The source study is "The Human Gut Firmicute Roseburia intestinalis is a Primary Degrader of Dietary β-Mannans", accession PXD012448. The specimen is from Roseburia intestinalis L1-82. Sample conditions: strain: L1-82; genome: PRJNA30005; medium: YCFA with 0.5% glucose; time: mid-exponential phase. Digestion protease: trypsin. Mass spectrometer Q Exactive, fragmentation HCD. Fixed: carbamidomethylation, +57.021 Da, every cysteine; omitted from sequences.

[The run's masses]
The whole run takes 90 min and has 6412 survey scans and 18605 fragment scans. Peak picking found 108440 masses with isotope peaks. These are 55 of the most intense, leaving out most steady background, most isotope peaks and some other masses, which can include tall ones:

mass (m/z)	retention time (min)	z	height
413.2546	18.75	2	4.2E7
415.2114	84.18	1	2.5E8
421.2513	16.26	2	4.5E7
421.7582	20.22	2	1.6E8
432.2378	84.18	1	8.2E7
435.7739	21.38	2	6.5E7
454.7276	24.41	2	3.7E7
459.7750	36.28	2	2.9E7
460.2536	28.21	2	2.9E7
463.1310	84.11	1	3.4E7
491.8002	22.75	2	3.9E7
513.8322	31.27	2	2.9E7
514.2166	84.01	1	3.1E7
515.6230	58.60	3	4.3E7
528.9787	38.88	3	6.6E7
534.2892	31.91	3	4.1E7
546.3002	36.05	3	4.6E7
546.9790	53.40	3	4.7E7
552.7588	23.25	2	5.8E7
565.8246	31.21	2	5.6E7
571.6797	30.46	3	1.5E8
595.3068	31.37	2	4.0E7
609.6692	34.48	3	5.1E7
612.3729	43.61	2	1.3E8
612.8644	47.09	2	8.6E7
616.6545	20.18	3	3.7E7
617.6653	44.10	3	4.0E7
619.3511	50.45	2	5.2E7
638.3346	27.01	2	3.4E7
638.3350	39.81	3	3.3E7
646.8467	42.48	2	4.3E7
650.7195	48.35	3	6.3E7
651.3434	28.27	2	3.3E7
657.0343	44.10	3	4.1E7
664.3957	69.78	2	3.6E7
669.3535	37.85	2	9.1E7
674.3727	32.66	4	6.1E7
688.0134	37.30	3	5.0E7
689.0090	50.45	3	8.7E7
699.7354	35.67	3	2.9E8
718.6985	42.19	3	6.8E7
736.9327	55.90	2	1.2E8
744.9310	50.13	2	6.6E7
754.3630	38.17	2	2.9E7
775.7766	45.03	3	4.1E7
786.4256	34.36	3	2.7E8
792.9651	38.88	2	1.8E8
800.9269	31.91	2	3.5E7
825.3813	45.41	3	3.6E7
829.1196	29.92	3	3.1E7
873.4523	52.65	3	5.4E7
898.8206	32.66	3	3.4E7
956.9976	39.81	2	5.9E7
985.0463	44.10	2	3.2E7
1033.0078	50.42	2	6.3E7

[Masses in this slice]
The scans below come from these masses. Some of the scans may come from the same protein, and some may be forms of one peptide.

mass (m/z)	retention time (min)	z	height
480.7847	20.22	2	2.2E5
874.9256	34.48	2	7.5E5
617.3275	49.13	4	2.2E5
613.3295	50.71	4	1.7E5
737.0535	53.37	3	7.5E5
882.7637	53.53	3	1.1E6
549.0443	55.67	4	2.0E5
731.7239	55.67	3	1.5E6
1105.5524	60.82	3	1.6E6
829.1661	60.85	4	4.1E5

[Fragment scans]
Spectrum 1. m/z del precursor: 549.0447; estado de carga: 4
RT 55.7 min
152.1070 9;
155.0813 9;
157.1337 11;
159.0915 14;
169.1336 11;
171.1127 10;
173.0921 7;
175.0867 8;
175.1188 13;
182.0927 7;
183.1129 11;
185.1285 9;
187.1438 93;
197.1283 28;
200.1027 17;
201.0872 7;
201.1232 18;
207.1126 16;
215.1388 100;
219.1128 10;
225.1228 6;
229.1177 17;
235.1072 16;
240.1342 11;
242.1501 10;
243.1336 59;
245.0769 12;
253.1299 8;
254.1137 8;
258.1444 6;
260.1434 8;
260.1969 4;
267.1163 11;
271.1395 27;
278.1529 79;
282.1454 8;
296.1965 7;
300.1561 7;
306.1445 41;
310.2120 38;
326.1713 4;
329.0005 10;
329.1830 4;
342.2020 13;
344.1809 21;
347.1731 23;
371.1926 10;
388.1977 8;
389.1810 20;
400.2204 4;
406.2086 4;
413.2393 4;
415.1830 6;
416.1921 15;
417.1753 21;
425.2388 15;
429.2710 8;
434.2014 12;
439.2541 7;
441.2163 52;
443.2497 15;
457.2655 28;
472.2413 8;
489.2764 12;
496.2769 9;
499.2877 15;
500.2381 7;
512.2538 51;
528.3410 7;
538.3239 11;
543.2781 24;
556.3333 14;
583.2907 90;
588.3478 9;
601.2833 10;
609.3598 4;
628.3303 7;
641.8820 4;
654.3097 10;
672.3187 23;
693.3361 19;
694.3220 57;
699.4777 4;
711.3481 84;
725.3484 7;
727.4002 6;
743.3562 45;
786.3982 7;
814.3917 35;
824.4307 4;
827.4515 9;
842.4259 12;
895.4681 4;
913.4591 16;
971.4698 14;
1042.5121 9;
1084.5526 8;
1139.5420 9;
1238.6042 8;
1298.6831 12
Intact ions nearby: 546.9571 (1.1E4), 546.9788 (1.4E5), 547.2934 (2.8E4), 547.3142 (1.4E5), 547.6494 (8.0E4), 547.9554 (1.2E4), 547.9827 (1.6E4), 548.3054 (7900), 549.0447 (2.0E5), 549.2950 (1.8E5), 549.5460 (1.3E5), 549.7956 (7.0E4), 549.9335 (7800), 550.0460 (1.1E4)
Suggested sequence: LTIEVAAEKVEDAIQAAYMK 99%
Source protein: Trigger factor (tig, C7GE02)
Ion assignments:
157.13	internal AI-CO
171.11	internal VA
173.09	internal AE-CO
185.13	internal AI
187.14	a2
197.13	b2-H2O
200.10	internal QA
201.09	internal AE
201.12	internal EV-CO
207.11	internal AY-CO
215.14	b2
225.12	internal IE-H2O
229.12	internal EV
235.11	internal AY
240.13	internal EK-H2O
242.15	internal IQ
243.13	internal IE
245.08	internal ED
258.14	internal EK
260.14	y2-H2O
271.14	internal QAA
278.15	y2
282.15	internal EVA-H2O
300.16	internal EVA
306.14	internal AAY
310.21	b3-H2O
326.17	internal TIE-H2O
329.18	internal AEK
342.20	internal IEV
344.18	internal TIE
371.19	internal EVAA
400.22	internal AAEK
413.24	internal IEVA
415.18	internal VEDA
429.27	a4
434.20	internal QAAY
439.25	b4-H2O
441.22	y3
443.25	internal TIEV
457.27	b4
472.24	internal KVED
512.25	y4
528.34	a5
538.32	b5-H2O
556.33	b5
583.29	y5
609.36	b6-H2O
694.32	y6-NH3
711.35	y6
824.43	y7
827.45	b8
895.47	y8
1139.54	y10
1238.60	y11
1298.68	b12

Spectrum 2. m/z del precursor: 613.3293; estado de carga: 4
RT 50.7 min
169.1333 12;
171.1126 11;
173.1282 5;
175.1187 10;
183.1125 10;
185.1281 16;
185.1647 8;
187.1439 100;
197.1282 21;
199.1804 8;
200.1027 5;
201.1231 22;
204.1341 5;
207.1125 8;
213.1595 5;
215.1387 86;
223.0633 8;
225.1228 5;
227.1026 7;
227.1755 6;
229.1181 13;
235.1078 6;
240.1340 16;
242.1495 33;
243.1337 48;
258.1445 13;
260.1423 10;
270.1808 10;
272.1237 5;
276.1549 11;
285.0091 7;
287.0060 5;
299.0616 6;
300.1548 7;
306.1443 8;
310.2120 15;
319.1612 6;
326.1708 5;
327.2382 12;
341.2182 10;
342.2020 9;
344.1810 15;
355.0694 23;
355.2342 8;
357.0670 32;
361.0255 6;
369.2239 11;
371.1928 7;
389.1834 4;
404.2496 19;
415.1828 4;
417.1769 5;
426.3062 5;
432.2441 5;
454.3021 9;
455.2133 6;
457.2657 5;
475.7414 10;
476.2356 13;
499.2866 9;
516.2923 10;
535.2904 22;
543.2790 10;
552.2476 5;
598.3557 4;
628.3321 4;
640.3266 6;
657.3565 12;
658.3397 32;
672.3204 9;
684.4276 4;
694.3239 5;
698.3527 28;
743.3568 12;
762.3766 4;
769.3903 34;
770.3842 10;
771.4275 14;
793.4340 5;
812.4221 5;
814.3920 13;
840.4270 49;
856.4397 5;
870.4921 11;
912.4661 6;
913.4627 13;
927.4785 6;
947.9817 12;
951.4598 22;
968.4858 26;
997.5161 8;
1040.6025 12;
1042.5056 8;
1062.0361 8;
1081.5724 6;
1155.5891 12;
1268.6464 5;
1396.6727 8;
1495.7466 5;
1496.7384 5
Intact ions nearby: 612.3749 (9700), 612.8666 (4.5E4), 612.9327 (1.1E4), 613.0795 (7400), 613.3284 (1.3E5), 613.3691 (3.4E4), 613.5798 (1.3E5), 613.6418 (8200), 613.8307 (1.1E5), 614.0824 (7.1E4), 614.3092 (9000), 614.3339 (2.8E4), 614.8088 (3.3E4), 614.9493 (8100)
Against scan 1, the neutral mass is about 257.14 Da heavier. The peaks in common include scan 1's b2 and b4. Shifted by that mass: scan 1's y2 to 535.29 (y4 here), y3 to 698.35 (y5 here), y4 to 769.39 (y6 here), y5 to 840.43 (y7 here), y6 to 968.49 (y8 here).
Suggested sequence: LTIEVAAEKVEDAIQAAYMKEK 99%
Source protein: Trigger factor (tig, C7GE02)
Ion assignments:
171.11	internal VA
185.13	internal AI
187.14	a2
197.13	b2-H2O
200.10	internal QA
201.12	internal EV-CO
207.11	internal AY-CO
215.14	b2
225.12	internal IE-H2O
229.12	internal EV
235.11	internal AY
242.15	internal IQ
243.13	internal IE
258.14	y2-H2O
260.14	internal MK
272.12	internal AAE
276.15	y2
300.15	internal EVA
306.14	internal AAY
310.21	b3-H2O
326.17	internal TIE-H2O
342.20	internal IEV
344.18	internal TIE
371.19	internal EVAA
389.18	internal MKE
404.25	y3
415.18	internal VEDA
457.27	b4
475.74	y8-H2O^2
476.24	y8-NH3^2
535.29	y4
552.25	internal YMKE
698.35	y5
769.39	y6
812.42	y14^2
840.43	y7
912.47	y16^2
947.98	y17^2
951.46	y8-NH3
968.49	y8
997.52	y18^2
1062.04	y19^2
1081.57	y9
1396.67	y12
1495.75	y13
1496.74	y13 M+1

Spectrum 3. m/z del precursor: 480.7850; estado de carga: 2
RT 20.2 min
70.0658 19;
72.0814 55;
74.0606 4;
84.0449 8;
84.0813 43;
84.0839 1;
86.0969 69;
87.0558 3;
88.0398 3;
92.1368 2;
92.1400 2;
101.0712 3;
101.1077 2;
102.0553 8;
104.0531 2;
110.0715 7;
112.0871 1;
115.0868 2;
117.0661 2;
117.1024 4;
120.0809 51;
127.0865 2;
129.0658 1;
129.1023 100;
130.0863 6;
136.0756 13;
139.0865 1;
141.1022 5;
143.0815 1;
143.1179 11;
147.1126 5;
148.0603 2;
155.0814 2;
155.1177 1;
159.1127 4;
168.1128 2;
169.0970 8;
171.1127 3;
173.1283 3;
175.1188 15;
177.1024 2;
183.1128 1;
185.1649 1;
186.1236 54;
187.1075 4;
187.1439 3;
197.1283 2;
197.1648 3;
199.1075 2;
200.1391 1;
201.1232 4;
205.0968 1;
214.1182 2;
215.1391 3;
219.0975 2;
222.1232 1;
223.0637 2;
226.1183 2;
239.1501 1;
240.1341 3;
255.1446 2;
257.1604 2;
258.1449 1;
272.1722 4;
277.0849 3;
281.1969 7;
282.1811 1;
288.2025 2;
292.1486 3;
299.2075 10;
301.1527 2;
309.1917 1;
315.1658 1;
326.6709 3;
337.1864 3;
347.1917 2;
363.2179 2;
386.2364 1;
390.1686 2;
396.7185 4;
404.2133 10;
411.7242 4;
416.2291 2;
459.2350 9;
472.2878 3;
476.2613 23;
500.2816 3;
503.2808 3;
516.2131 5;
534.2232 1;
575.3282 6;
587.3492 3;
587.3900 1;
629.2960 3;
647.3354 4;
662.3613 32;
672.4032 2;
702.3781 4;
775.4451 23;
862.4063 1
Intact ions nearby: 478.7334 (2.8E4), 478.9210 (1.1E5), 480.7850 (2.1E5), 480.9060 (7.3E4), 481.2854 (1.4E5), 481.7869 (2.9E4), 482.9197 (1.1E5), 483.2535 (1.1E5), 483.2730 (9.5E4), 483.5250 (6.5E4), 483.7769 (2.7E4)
Suggested sequence: GKISVPGFR 99%
Source protein: Trigger factor (tig, C7GE02)
Ion assignments:
70.07	imm P
72.08	imm V
84.08	imm K-NH3
86.10	imm L/I
101.11	imm K
112.09	imm R-NH3
120.08	imm F
127.09	internal PG-CO
155.08	internal PG
159.11	internal SV-CO
168.11	b2-H2O
169.10	b2-NH3
173.13	internal IS-CO
175.12	y1
177.10	internal GF-CO
183.11	internal IS-H2O
186.12	b2
187.11	internal SV
197.13	internal VP
201.12	internal IS
205.10	internal GF
281.20	b3-H2O
282.18	b3-NH3
299.21	b3
386.24	b4
459.24	y4-NH3
476.26	y4
575.33	y5
662.36	y6
775.45	y7
Likely interfering peptide: EKM(+15.99)ELFGSVGKAE/3 at m/z 480.91, with y1 148.06, y2 219.10, b2 258.14, y3 347.19, y4 404.21, y5 503.28, b4 534.22, y7 647.34

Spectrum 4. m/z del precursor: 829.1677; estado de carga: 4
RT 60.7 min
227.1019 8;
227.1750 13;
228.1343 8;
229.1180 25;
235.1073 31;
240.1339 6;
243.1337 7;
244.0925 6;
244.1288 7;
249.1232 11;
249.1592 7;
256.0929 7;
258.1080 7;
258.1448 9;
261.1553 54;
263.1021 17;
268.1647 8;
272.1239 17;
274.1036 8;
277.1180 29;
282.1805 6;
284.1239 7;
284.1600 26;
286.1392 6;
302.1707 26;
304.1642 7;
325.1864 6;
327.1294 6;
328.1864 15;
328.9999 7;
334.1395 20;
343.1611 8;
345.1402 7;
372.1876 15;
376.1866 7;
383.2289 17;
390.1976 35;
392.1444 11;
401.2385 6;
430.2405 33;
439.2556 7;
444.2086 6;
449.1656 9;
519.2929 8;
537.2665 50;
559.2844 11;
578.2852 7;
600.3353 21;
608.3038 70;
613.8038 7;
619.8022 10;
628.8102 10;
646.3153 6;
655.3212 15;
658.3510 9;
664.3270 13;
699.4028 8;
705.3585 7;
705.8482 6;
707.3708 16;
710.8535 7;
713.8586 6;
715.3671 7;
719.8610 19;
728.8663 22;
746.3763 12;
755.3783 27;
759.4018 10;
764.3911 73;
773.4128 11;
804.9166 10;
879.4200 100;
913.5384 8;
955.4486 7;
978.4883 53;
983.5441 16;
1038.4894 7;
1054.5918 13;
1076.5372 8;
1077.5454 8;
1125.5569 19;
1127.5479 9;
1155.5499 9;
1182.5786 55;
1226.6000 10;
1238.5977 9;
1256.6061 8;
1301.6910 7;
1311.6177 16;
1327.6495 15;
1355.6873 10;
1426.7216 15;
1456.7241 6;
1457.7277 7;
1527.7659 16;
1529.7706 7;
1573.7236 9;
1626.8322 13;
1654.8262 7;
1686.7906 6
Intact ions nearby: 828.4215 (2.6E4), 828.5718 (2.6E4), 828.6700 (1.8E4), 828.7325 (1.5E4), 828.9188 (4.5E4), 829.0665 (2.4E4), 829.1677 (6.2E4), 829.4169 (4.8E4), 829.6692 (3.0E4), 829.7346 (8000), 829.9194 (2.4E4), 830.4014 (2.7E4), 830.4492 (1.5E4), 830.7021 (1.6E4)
Suggested sequence: TVTVTDRPIAEGDTAVIDFEGFVDGVAFEGGK via the M+1 peak 99%
Source protein: Trigger factor (tig, C7GE02)
Ion assignments:
228.13	internal GVA
229.12	internal ID
235.11	internal DF-CO
244.09	internal EGG
244.13	y3-NH3
249.12	internal FE-CO
256.09	internal GDT-H2O
258.11	internal AEG
261.16	y3
263.10	internal DF
272.12	internal VDG
274.10	internal GDT
277.12	internal FE
282.18	internal PIA
284.16	b3-H2O
302.17	b3
304.16	internal GFV
328.19	internal VID
334.14	internal FEG
343.16	internal DGVA
345.14	internal GDTA
372.19	y4-H2O
376.19	internal IDF
383.23	b4-H2O
390.20	y4
392.14	internal DFE
401.24	b4
449.17	internal DFEG
537.27	y5
608.30	y6
707.37	y7
719.86	b14-H2O^2
728.87	b14^2
746.38	y8-H2O
755.38	b15-H2O^2
764.39	y8
773.41	b7
804.92	b16-H2O^2
879.42	y9
978.49	y10
983.54	b9
1054.59	b10
1125.56	y11
1182.58	y12
1311.62	y13
1355.69	b13
1456.72	b14
1457.73	b14 M+1
1527.77	b15
1573.72	y15
1626.83	b16
1686.79	y16

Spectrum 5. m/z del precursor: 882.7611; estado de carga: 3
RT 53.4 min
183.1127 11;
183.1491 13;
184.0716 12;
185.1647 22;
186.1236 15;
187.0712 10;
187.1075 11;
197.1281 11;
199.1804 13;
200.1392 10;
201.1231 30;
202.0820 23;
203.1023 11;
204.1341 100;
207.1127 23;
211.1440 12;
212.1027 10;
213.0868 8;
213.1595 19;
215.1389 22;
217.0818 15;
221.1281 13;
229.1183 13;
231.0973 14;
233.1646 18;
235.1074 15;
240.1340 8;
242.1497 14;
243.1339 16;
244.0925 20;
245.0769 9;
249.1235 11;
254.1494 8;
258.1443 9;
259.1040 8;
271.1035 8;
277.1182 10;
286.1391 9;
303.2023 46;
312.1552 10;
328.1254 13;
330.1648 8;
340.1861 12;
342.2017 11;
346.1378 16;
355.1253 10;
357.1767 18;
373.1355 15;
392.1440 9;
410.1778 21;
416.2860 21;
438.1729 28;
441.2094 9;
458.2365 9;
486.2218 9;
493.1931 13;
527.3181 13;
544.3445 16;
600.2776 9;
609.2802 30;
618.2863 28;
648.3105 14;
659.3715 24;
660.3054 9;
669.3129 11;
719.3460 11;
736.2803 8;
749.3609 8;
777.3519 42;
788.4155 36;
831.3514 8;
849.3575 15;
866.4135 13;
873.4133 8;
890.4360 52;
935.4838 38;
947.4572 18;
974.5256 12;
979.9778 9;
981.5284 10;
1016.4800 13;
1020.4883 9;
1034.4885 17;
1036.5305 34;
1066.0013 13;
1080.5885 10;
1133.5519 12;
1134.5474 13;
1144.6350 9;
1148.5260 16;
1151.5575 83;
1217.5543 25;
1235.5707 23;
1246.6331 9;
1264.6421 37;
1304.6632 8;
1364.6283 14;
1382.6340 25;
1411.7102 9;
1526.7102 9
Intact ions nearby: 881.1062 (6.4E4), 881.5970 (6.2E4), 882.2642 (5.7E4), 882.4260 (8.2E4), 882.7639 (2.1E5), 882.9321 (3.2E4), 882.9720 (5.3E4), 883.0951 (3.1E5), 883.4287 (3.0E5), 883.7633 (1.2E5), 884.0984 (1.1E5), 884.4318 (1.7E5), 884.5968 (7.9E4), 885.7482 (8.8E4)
Suggested sequence: GENHPLEIGSNSFIDTFEDQLVGK 99%
Source protein: Trigger factor (tig, C7GE02)
Ion assignments:
183.15	internal PL-CO
184.07	internal SN-H2O
185.16	internal LV-CO
186.12	y2-H2O
187.07	b2
187.11	y2-NH3
201.12	internal ID-CO
202.08	internal SN
204.13	y2
207.11	internal SF-CO
211.14	internal PL
213.16	internal LV
215.14	internal LE-CO
217.08	internal DT
221.13	internal TF-CO
229.12	internal ID
235.11	internal SF
240.13	internal IGS-H2O
242.15	internal QL
243.13	internal LE
244.09	internal EN
245.08	internal ED
249.12	internal TF
258.14	internal IGS
259.10	internal GSN
277.12	internal FE
303.20	y3
312.16	internal IDT-H2O
330.16	internal IDT
340.19	internal PLE
346.14	internal GSNS
355.13	internal EDQ-H2O
357.18	internal DQL
373.14	internal EDQ
392.14	internal FED
410.18	a4
416.29	y4
438.17	b4
486.22	internal EDQL
493.19	internal DTFE
527.32	y5-NH3
544.34	y5
609.28	b12-H2O^2
618.29	b12^2
648.31	b6
659.37	y6
749.36	a7
777.35	b7
788.42	y7
873.41	b8-NH3
890.44	b8
935.48	y8
947.46	b9
1016.48	b10-H2O
1034.49	b10
1036.53	y9
1133.55	y10-H2O
1134.55	y10-H2O M+1
1148.53	b11
1151.56	y10
1217.55	b12-H2O
1235.57	b12
1246.63	y11-H2O
1264.64	y11
1364.63	b13-H2O
1382.63	b13
1411.71	y12

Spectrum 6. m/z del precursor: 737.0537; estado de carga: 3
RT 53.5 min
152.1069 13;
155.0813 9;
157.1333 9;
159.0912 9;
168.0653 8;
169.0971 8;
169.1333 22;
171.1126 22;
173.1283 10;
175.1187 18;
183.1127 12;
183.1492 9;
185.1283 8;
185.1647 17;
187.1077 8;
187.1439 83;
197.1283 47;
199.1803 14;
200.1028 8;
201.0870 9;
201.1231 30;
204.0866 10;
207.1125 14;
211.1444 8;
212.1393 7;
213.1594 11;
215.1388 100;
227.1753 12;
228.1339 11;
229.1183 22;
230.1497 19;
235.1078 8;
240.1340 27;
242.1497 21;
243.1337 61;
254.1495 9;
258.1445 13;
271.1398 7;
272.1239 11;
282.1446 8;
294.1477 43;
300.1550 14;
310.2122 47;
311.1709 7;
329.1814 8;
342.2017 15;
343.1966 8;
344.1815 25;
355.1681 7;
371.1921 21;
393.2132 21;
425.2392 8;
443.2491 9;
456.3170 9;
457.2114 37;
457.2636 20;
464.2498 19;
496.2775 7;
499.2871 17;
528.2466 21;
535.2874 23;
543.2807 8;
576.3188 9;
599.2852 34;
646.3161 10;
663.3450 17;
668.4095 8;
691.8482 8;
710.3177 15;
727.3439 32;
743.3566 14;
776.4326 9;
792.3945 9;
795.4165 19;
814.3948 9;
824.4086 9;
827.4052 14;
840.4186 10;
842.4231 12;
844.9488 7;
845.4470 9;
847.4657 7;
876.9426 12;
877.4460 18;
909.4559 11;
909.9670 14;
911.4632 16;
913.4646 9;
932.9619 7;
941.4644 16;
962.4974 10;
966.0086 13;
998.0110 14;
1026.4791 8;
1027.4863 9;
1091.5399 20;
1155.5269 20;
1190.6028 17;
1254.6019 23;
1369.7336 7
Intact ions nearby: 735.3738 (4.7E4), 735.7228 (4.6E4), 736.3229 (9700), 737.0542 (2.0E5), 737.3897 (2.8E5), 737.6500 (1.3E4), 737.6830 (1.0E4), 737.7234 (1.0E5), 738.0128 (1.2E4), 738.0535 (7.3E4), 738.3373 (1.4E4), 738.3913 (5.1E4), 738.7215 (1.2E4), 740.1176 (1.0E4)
Against scan 1, the neutral mass is about 15.99 Da heavier. Shared peaks include scan 1's b2 and b4. Shifted by that mass: scan 1's y2 to 294.15, y3 to 457.21, y4 to 528.25, y5 to 599.29, y6 to 727.34.
Suggested sequence: LTIEVAAEKVEDAIQAAYM(+15.99)K 99%
Source protein: Trigger factor (tig, C7GE02)
Ion assignments:
187.14	a2
197.13	b2-H2O
215.14	b2
230.15	y2-CH4SO
242.15	internal VAA
271.14	internal QAA
272.12	internal AAE
282.14	internal EVA-H2O
294.15	y2
300.16	internal EVA
310.21	b3-H2O
311.17	internal AEK-H2O
329.18	internal AEK
342.20	internal IEV
344.18	internal TIE
371.19	internal EVAA
393.21	y3-CH4SO
443.25	internal TIEV
457.21	y3
457.26	b4
464.25	y4-CH4SO
528.25	y4
535.29	y5-CH4SO
599.29	y5
663.35	y6-CH4SO
691.85	y12^2
710.32	y6-NH3
727.34	y6
776.43	y7-CH4SO
827.41	y15^2
840.42	y7
844.95	y16-CH4SO^2
845.45	y16-CH4SO^2 M+1
847.47	y8-CH4SO
876.94	y16^2
877.45	y16^2 M+1
911.46	y8
932.96	y17-NH3^2
941.46	y17^2
962.50	y9-CH4SO
966.01	y18-CH4SO^2
998.01	y18^2
1026.48	y9
1027.49	y9 M+1
1091.54	y10-CH4SO
1155.53	y10
1190.60	y11-CH4SO
1254.60	y11
1369.73	b13

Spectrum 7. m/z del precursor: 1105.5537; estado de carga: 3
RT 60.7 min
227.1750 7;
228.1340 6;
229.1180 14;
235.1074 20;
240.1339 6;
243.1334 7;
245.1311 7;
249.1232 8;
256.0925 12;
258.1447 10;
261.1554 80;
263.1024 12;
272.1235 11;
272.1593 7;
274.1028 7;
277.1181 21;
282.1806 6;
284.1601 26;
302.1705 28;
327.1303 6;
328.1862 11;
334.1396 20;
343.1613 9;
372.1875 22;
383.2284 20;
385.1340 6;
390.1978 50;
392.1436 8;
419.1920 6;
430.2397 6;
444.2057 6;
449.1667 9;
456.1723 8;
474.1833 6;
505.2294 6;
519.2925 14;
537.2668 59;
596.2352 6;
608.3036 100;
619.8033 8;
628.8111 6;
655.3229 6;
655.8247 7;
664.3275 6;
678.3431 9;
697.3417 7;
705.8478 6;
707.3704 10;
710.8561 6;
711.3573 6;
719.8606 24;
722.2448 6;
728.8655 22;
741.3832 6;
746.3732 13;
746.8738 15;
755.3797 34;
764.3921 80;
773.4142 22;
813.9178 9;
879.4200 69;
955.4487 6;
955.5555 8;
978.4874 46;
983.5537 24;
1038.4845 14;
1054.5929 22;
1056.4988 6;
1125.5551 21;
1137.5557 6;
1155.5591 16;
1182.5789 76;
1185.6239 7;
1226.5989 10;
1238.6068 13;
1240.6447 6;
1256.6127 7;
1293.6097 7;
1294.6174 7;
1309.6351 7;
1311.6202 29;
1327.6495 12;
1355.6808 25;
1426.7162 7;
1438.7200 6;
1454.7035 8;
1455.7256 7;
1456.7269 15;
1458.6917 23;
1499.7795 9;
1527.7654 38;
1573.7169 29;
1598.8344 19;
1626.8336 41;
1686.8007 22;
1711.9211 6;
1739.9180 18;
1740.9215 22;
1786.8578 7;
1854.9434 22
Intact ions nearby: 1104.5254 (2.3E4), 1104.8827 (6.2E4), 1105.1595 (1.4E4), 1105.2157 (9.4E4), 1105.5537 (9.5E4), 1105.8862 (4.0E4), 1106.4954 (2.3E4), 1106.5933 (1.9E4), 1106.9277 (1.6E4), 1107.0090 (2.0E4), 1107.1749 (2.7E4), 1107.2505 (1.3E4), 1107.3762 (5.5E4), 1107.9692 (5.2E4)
Suggested sequence: TVTVTDRPIAEGDTAVIDFEGFVDGVAFEGGK via the M+2 peak 99%
Source protein: Trigger factor (tig, C7GE02)
Ion assignments:
228.13	internal GVA
229.12	internal ID
235.11	internal DF-CO
249.12	internal FE-CO
256.09	internal GDT-H2O
261.16	y3
263.10	internal DF
272.12	internal VDG
272.16	internal TAV
274.10	internal GDT
277.12	internal FE
282.18	internal PIA
284.16	b3-H2O
302.17	b3
328.19	internal VID
334.14	internal FEG
343.16	internal DGVA
372.19	y4-H2O
383.23	b4-H2O
390.20	y4
392.14	internal DFE
419.19	internal GFVD
449.17	internal DFEG
505.23	internal IDFE
537.27	y5
608.30	y6
678.34	b13^2
707.37	y7
719.86	b14-H2O^2
728.87	b14^2
755.38	b15-H2O^2
764.39	y8
773.41	b7
813.92	b16^2
879.42	y9
955.56	a9
978.49	y10
983.55	b9
1054.59	b10
1056.50	y21-H2O^2
1125.56	y11
1182.58	y12
1240.64	b12
1293.61	y13-H2O
1294.62	y13-H2O M+1
1311.62	y13
1355.68	b13
1438.72	b14-H2O
1456.73	b14
1458.69	y14
1527.77	b15
1573.72	y15
1598.83	a16
1626.83	b16
1686.80	y16
1711.92	a17
1739.92	b17
1740.92	b17 M+1
1854.94	b18

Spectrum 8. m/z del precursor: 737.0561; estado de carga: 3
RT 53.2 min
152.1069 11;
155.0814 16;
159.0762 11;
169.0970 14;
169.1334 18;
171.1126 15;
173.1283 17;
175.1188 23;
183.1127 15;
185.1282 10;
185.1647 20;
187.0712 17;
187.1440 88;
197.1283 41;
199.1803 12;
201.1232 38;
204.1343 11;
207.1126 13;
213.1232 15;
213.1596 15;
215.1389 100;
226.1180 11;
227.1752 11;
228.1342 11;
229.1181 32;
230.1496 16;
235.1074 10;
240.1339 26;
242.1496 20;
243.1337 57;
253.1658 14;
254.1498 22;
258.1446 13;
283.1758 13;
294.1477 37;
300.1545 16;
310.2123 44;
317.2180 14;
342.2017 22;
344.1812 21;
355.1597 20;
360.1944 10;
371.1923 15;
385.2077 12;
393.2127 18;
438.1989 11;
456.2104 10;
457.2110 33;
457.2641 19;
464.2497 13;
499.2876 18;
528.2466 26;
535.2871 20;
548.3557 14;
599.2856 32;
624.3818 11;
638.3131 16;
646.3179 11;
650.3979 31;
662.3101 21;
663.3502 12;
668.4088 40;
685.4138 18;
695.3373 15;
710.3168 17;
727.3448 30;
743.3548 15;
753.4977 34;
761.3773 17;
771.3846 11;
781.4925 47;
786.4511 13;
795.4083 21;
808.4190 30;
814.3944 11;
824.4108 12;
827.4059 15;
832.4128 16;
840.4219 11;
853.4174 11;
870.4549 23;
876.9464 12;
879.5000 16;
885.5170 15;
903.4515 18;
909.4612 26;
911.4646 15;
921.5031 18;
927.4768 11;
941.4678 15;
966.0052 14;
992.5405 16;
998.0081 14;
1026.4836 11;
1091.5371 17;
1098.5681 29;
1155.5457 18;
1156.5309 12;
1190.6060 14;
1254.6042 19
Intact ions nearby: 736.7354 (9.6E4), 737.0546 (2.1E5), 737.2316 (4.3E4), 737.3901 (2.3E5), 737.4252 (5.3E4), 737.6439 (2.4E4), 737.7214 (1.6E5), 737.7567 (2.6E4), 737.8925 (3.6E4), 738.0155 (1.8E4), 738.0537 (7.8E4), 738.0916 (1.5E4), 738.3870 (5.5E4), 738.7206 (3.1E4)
Same precursor as scan 6 and at about the same time. Recurring here: that scan's y8, y9, y10, y11, y15^2, y16^2, y17^2 and y18^2.
Suggested sequence: LTIEVAAEKVEDAIQAAYM(+15.99)K 99%
Source protein: Trigger factor (tig, C7GE02)
Ion assignments:
187.14	a2
197.13	b2-H2O
215.14	b2
230.15	y2-CH4SO
242.15	internal VAA
294.15	y2
300.15	internal EVA
310.21	b3-H2O
342.20	internal IEV
344.18	internal TIE
371.19	internal EVAA
393.21	y3-CH4SO
457.21	y3
457.26	b4
464.25	y4-CH4SO
528.25	y4
535.29	y5-CH4SO
599.29	y5
663.35	y6-CH4SO
710.32	y6-NH3
727.34	y6
795.41	y15-CH4SO^2
827.41	y15^2
840.42	y7
876.95	y16^2
909.46	y17-CH4SO^2
911.46	y8
941.47	y17^2
966.01	y18-CH4SO^2
998.01	y18^2
1026.48	y9
1091.54	y10-CH4SO
1155.55	y10
1190.61	y11-CH4SO
1254.60	y11

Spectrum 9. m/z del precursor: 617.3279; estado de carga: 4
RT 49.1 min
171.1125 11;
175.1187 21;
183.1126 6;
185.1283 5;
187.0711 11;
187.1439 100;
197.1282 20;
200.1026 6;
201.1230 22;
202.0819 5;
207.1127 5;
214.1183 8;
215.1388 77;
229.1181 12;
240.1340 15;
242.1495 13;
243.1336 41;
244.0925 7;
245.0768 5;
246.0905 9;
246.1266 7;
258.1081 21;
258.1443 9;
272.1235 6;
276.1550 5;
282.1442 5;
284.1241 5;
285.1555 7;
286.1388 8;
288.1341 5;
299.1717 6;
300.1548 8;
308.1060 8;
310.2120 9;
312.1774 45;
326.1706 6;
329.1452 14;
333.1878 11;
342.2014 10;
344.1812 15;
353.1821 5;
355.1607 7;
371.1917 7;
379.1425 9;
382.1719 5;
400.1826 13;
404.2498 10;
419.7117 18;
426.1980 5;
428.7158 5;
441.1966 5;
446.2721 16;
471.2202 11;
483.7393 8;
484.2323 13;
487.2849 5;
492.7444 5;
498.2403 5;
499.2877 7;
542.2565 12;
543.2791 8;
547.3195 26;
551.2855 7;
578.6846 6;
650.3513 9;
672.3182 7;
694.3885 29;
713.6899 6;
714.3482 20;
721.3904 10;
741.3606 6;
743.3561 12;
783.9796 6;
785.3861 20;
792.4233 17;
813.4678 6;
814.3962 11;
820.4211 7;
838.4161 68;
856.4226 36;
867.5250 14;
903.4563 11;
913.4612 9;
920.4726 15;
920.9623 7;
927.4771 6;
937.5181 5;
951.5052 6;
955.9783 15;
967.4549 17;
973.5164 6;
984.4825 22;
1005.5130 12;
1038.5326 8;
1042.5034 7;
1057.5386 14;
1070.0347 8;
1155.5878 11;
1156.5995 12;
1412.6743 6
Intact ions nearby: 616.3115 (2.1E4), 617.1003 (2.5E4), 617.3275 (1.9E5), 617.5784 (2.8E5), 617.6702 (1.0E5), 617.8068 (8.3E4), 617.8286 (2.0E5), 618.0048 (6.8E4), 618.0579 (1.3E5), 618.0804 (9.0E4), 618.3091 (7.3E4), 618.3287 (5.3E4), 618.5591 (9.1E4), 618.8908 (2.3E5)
Relative to scan 2, the neutral mass is about 15.99 Da heavier. Shared peaks include that scan's b2, y2 and y3. Shifted by that mass: that scan's y4 to 551.29, y5 to 714.35, y6 to 785.39, y7 to 856.42, y8 to 984.48.
Suggested sequence: LTIEVAAEKVEDAIQAAYM(+15.99)KEK 99%
Source protein: Trigger factor (tig, C7GE02)
Ion assignments:
171.11	internal VA
185.13	internal AI
187.07	internal DA
187.14	a2
197.13	b2-H2O
200.10	internal QA
201.12	internal EV-CO
215.14	b2
229.12	internal EV
242.15	internal IQ
243.13	internal IE
245.08	internal ED
258.14	y2-H2O
272.12	internal AAE
276.16	y2
282.14	internal EVA-H2O
300.15	internal EVA
310.21	b3-H2O
326.17	internal TIE-H2O
342.20	internal IEV
344.18	internal TIE
371.19	internal EVAA
404.25	y3
419.71	y7-H2O^2
428.72	y7^2
483.74	y8-H2O^2
484.23	y8-NH3^2
487.28	y4-CH4SO
492.74	y8^2
551.29	y4
650.35	y5-CH4SO
713.69	y19^3
714.35	y5
721.39	y6-CH4SO
785.39	y6
792.42	y7-CH4SO
820.42	y14^2
838.42	y7-H2O
856.42	y7
955.98	y17^2
967.45	y8-NH3
973.52	y18-CH4SO^2
984.48	y8
1005.51	y18^2
1070.03	y19^2
1412.67	y12
Likely interfering peptide: AADAAAAIGEGLQAFCIPGSVADHR/4 at m/z 617.81, with y1 175.12, b3 258.11, y2 312.18, b4 329.15, b5 400.18, b6 471.22, y4 498.24, b7 542.26, y7 741.36, y9 951.51

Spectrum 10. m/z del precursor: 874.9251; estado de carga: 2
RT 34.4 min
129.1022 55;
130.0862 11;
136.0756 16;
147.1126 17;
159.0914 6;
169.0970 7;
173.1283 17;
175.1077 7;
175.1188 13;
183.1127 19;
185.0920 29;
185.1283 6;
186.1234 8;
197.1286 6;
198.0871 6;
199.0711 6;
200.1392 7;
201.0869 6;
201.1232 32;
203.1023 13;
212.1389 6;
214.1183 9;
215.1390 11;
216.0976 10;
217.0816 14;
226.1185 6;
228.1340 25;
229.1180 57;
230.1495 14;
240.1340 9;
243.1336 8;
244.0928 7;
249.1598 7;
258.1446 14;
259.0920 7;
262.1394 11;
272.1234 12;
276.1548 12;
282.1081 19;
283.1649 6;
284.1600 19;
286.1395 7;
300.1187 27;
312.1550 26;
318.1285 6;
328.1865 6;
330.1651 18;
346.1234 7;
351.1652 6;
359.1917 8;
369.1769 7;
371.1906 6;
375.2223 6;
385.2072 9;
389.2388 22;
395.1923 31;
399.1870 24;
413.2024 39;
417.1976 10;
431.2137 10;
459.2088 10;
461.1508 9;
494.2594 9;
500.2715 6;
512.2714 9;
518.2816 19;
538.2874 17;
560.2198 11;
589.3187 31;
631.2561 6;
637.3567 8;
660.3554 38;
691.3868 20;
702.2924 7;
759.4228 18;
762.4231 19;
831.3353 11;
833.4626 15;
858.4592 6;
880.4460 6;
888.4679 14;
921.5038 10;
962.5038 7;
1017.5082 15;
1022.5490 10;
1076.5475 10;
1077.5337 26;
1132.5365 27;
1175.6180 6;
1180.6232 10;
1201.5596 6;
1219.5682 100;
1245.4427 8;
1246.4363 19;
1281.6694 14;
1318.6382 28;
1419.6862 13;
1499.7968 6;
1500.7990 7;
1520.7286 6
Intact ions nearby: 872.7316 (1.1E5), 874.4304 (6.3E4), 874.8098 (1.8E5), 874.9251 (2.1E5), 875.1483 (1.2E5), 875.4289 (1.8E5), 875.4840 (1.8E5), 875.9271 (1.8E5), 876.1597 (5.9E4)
Suggested sequence: IDTTVSDEEVAAELEK 99%
Source protein: Trigger factor (tig, C7GE02)
Ion assignments:
129.10	y1-H2O
130.09	y1-NH3
147.11	y1
175.11	internal TT-CO
185.09	internal TT-H2O
199.07	internal DT-H2O
201.09	internal AE
201.12	a2
203.10	internal TT
215.14	internal EL-CO
217.08	internal DT
229.12	b2
243.13	internal EL
258.14	y2-H2O
259.09	internal EE
272.12	internal AAE
276.15	y2
300.12	internal DTT-H2O
312.16	b3-H2O
318.13	internal DTT
330.17	b3
371.19	internal EVAA
385.21	internal AAEL
389.24	y3
413.20	b4-H2O
417.20	internal DTTV
431.21	b4
461.15	internal SDEE
500.27	y4-H2O
512.27	b5-H2O
518.28	y4
589.32	y5
660.36	y6
759.42	y7
888.47	y8
1017.51	y9
1132.54	y10
1201.56	y11-H2O
1219.57	y11
1318.64	y12
1419.69	y13
1520.73	y14
Likely interfering peptide: TKELLNKVNTSITSATGNIVYLDK/3 at m/z 874.82, with b2 230.15, y2 262.14, b3 359.19, y3 375.22, y4 538.29, y5 637.36, y8 921.50, y9 1022.55, y11 1180.62, y12 1281.67

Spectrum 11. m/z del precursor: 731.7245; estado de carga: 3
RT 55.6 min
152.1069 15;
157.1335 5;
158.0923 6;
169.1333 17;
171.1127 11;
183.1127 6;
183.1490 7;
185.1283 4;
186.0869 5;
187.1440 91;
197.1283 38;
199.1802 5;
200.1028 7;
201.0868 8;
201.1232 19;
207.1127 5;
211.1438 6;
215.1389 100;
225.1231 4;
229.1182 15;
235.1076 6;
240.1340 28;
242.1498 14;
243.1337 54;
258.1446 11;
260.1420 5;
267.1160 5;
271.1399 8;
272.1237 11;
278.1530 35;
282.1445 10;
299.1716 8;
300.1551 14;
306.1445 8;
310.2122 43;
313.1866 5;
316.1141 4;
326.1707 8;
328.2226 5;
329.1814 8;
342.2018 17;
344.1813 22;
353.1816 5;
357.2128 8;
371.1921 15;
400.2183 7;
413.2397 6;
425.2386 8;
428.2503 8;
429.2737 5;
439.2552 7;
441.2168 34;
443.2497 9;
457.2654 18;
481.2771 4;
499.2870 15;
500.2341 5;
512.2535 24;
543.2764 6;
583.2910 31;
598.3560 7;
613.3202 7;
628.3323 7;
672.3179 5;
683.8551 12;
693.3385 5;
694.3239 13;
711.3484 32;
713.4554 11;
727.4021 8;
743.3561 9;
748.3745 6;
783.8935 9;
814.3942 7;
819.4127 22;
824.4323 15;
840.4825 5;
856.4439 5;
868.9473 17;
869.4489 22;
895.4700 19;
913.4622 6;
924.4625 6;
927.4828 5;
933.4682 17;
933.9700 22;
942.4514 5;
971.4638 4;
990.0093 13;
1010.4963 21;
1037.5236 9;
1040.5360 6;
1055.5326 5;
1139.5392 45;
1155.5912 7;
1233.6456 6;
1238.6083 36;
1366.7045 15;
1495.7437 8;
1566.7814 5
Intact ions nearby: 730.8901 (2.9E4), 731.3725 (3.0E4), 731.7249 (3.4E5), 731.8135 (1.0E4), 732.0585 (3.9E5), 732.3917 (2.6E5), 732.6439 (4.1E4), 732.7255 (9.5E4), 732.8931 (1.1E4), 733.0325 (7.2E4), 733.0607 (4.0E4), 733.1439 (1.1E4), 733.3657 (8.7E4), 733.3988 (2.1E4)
The same neutral mass as scan 1, in a different charge state and at about the same time. The peaks in common include that scan's y3, y4, y5, y6, y7, y8, y10 and y11.
Suggested sequence: LTIEVAAEKVEDAIQAAYMK 99%
Source protein: Trigger factor (tig, C7GE02)
Ion assignments:
157.13	internal AI-CO
171.11	internal VA
185.13	internal AI
187.14	a2
197.13	b2-H2O
200.10	internal QA
201.09	internal AE
201.12	internal EV-CO
207.11	internal AY-CO
215.14	b2
225.12	internal IE-H2O
229.12	internal EV
235.11	internal AY
240.13	internal EK-H2O
242.15	internal IQ
243.13	internal IE
258.14	internal EK
260.14	y2-H2O
271.14	internal QAA
272.12	internal AAE
278.15	y2
282.14	internal EVA-H2O
300.16	internal EVA
306.14	internal AAY
310.21	b3-H2O
313.19	internal AIQ
316.11	internal EDA
326.17	internal TIE-H2O
328.22	b3
329.18	internal AEK
342.20	internal IEV
344.18	internal TIE
357.21	internal EKV
371.19	internal EVAA
400.22	internal AAEK
413.24	internal IEVA
428.25	internal AEKV
429.27	a4
439.26	b4-H2O
441.22	y3
443.25	internal TIEV
457.27	b4
512.25	y4
583.29	y5
683.86	y12^2
694.32	y6-NH3
711.35	y6
748.37	y13^2
783.89	y14^2
819.41	y15^2
824.43	y7
868.95	y16^2
869.45	y16^2 M+1
895.47	y8
924.46	y17-H2O^2
933.47	y17^2
933.97	y17^2 M+1
990.01	y18^2
1010.50	y9
1040.54	y19^2
1139.54	y10
1238.61	y11
1366.70	y12
1495.74	y13
1566.78	y14

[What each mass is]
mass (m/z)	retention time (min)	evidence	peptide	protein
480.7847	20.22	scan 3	GKISVPGFR	tig
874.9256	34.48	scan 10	IDTTVSDEEVAAELEK	tig
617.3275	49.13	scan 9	LTIEVAAEKVEDAIQAAYM(+15.99)KEK	tig
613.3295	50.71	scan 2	LTIEVAAEKVEDAIQAAYMKEK	tig
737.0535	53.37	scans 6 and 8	LTIEVAAEKVEDAIQAAYM(+15.99)K	tig
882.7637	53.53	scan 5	GENHPLEIGSNSFIDTFEDQLVGK	tig
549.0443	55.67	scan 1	LTIEVAAEKVEDAIQAAYMK	tig
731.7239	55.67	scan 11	LTIEVAAEKVEDAIQAAYMK	tig
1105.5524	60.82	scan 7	TVTVTDRPIAEGDTAVIDFEGFVDGVAFEGGK via the M+2 peak	tig
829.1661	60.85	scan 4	TVTVTDRPIAEGDTAVIDFEGFVDGVAFEGGK via the M+1 peak	tig

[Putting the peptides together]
- Scans 1, 2, 3, 4, 5, 6, 7, 8, 9, 10 and 11: 6 peptides of Trigger factor (tig, C7GE02). These scans cover residues 15-45, 129-144 and 152-207 of its 447 residues.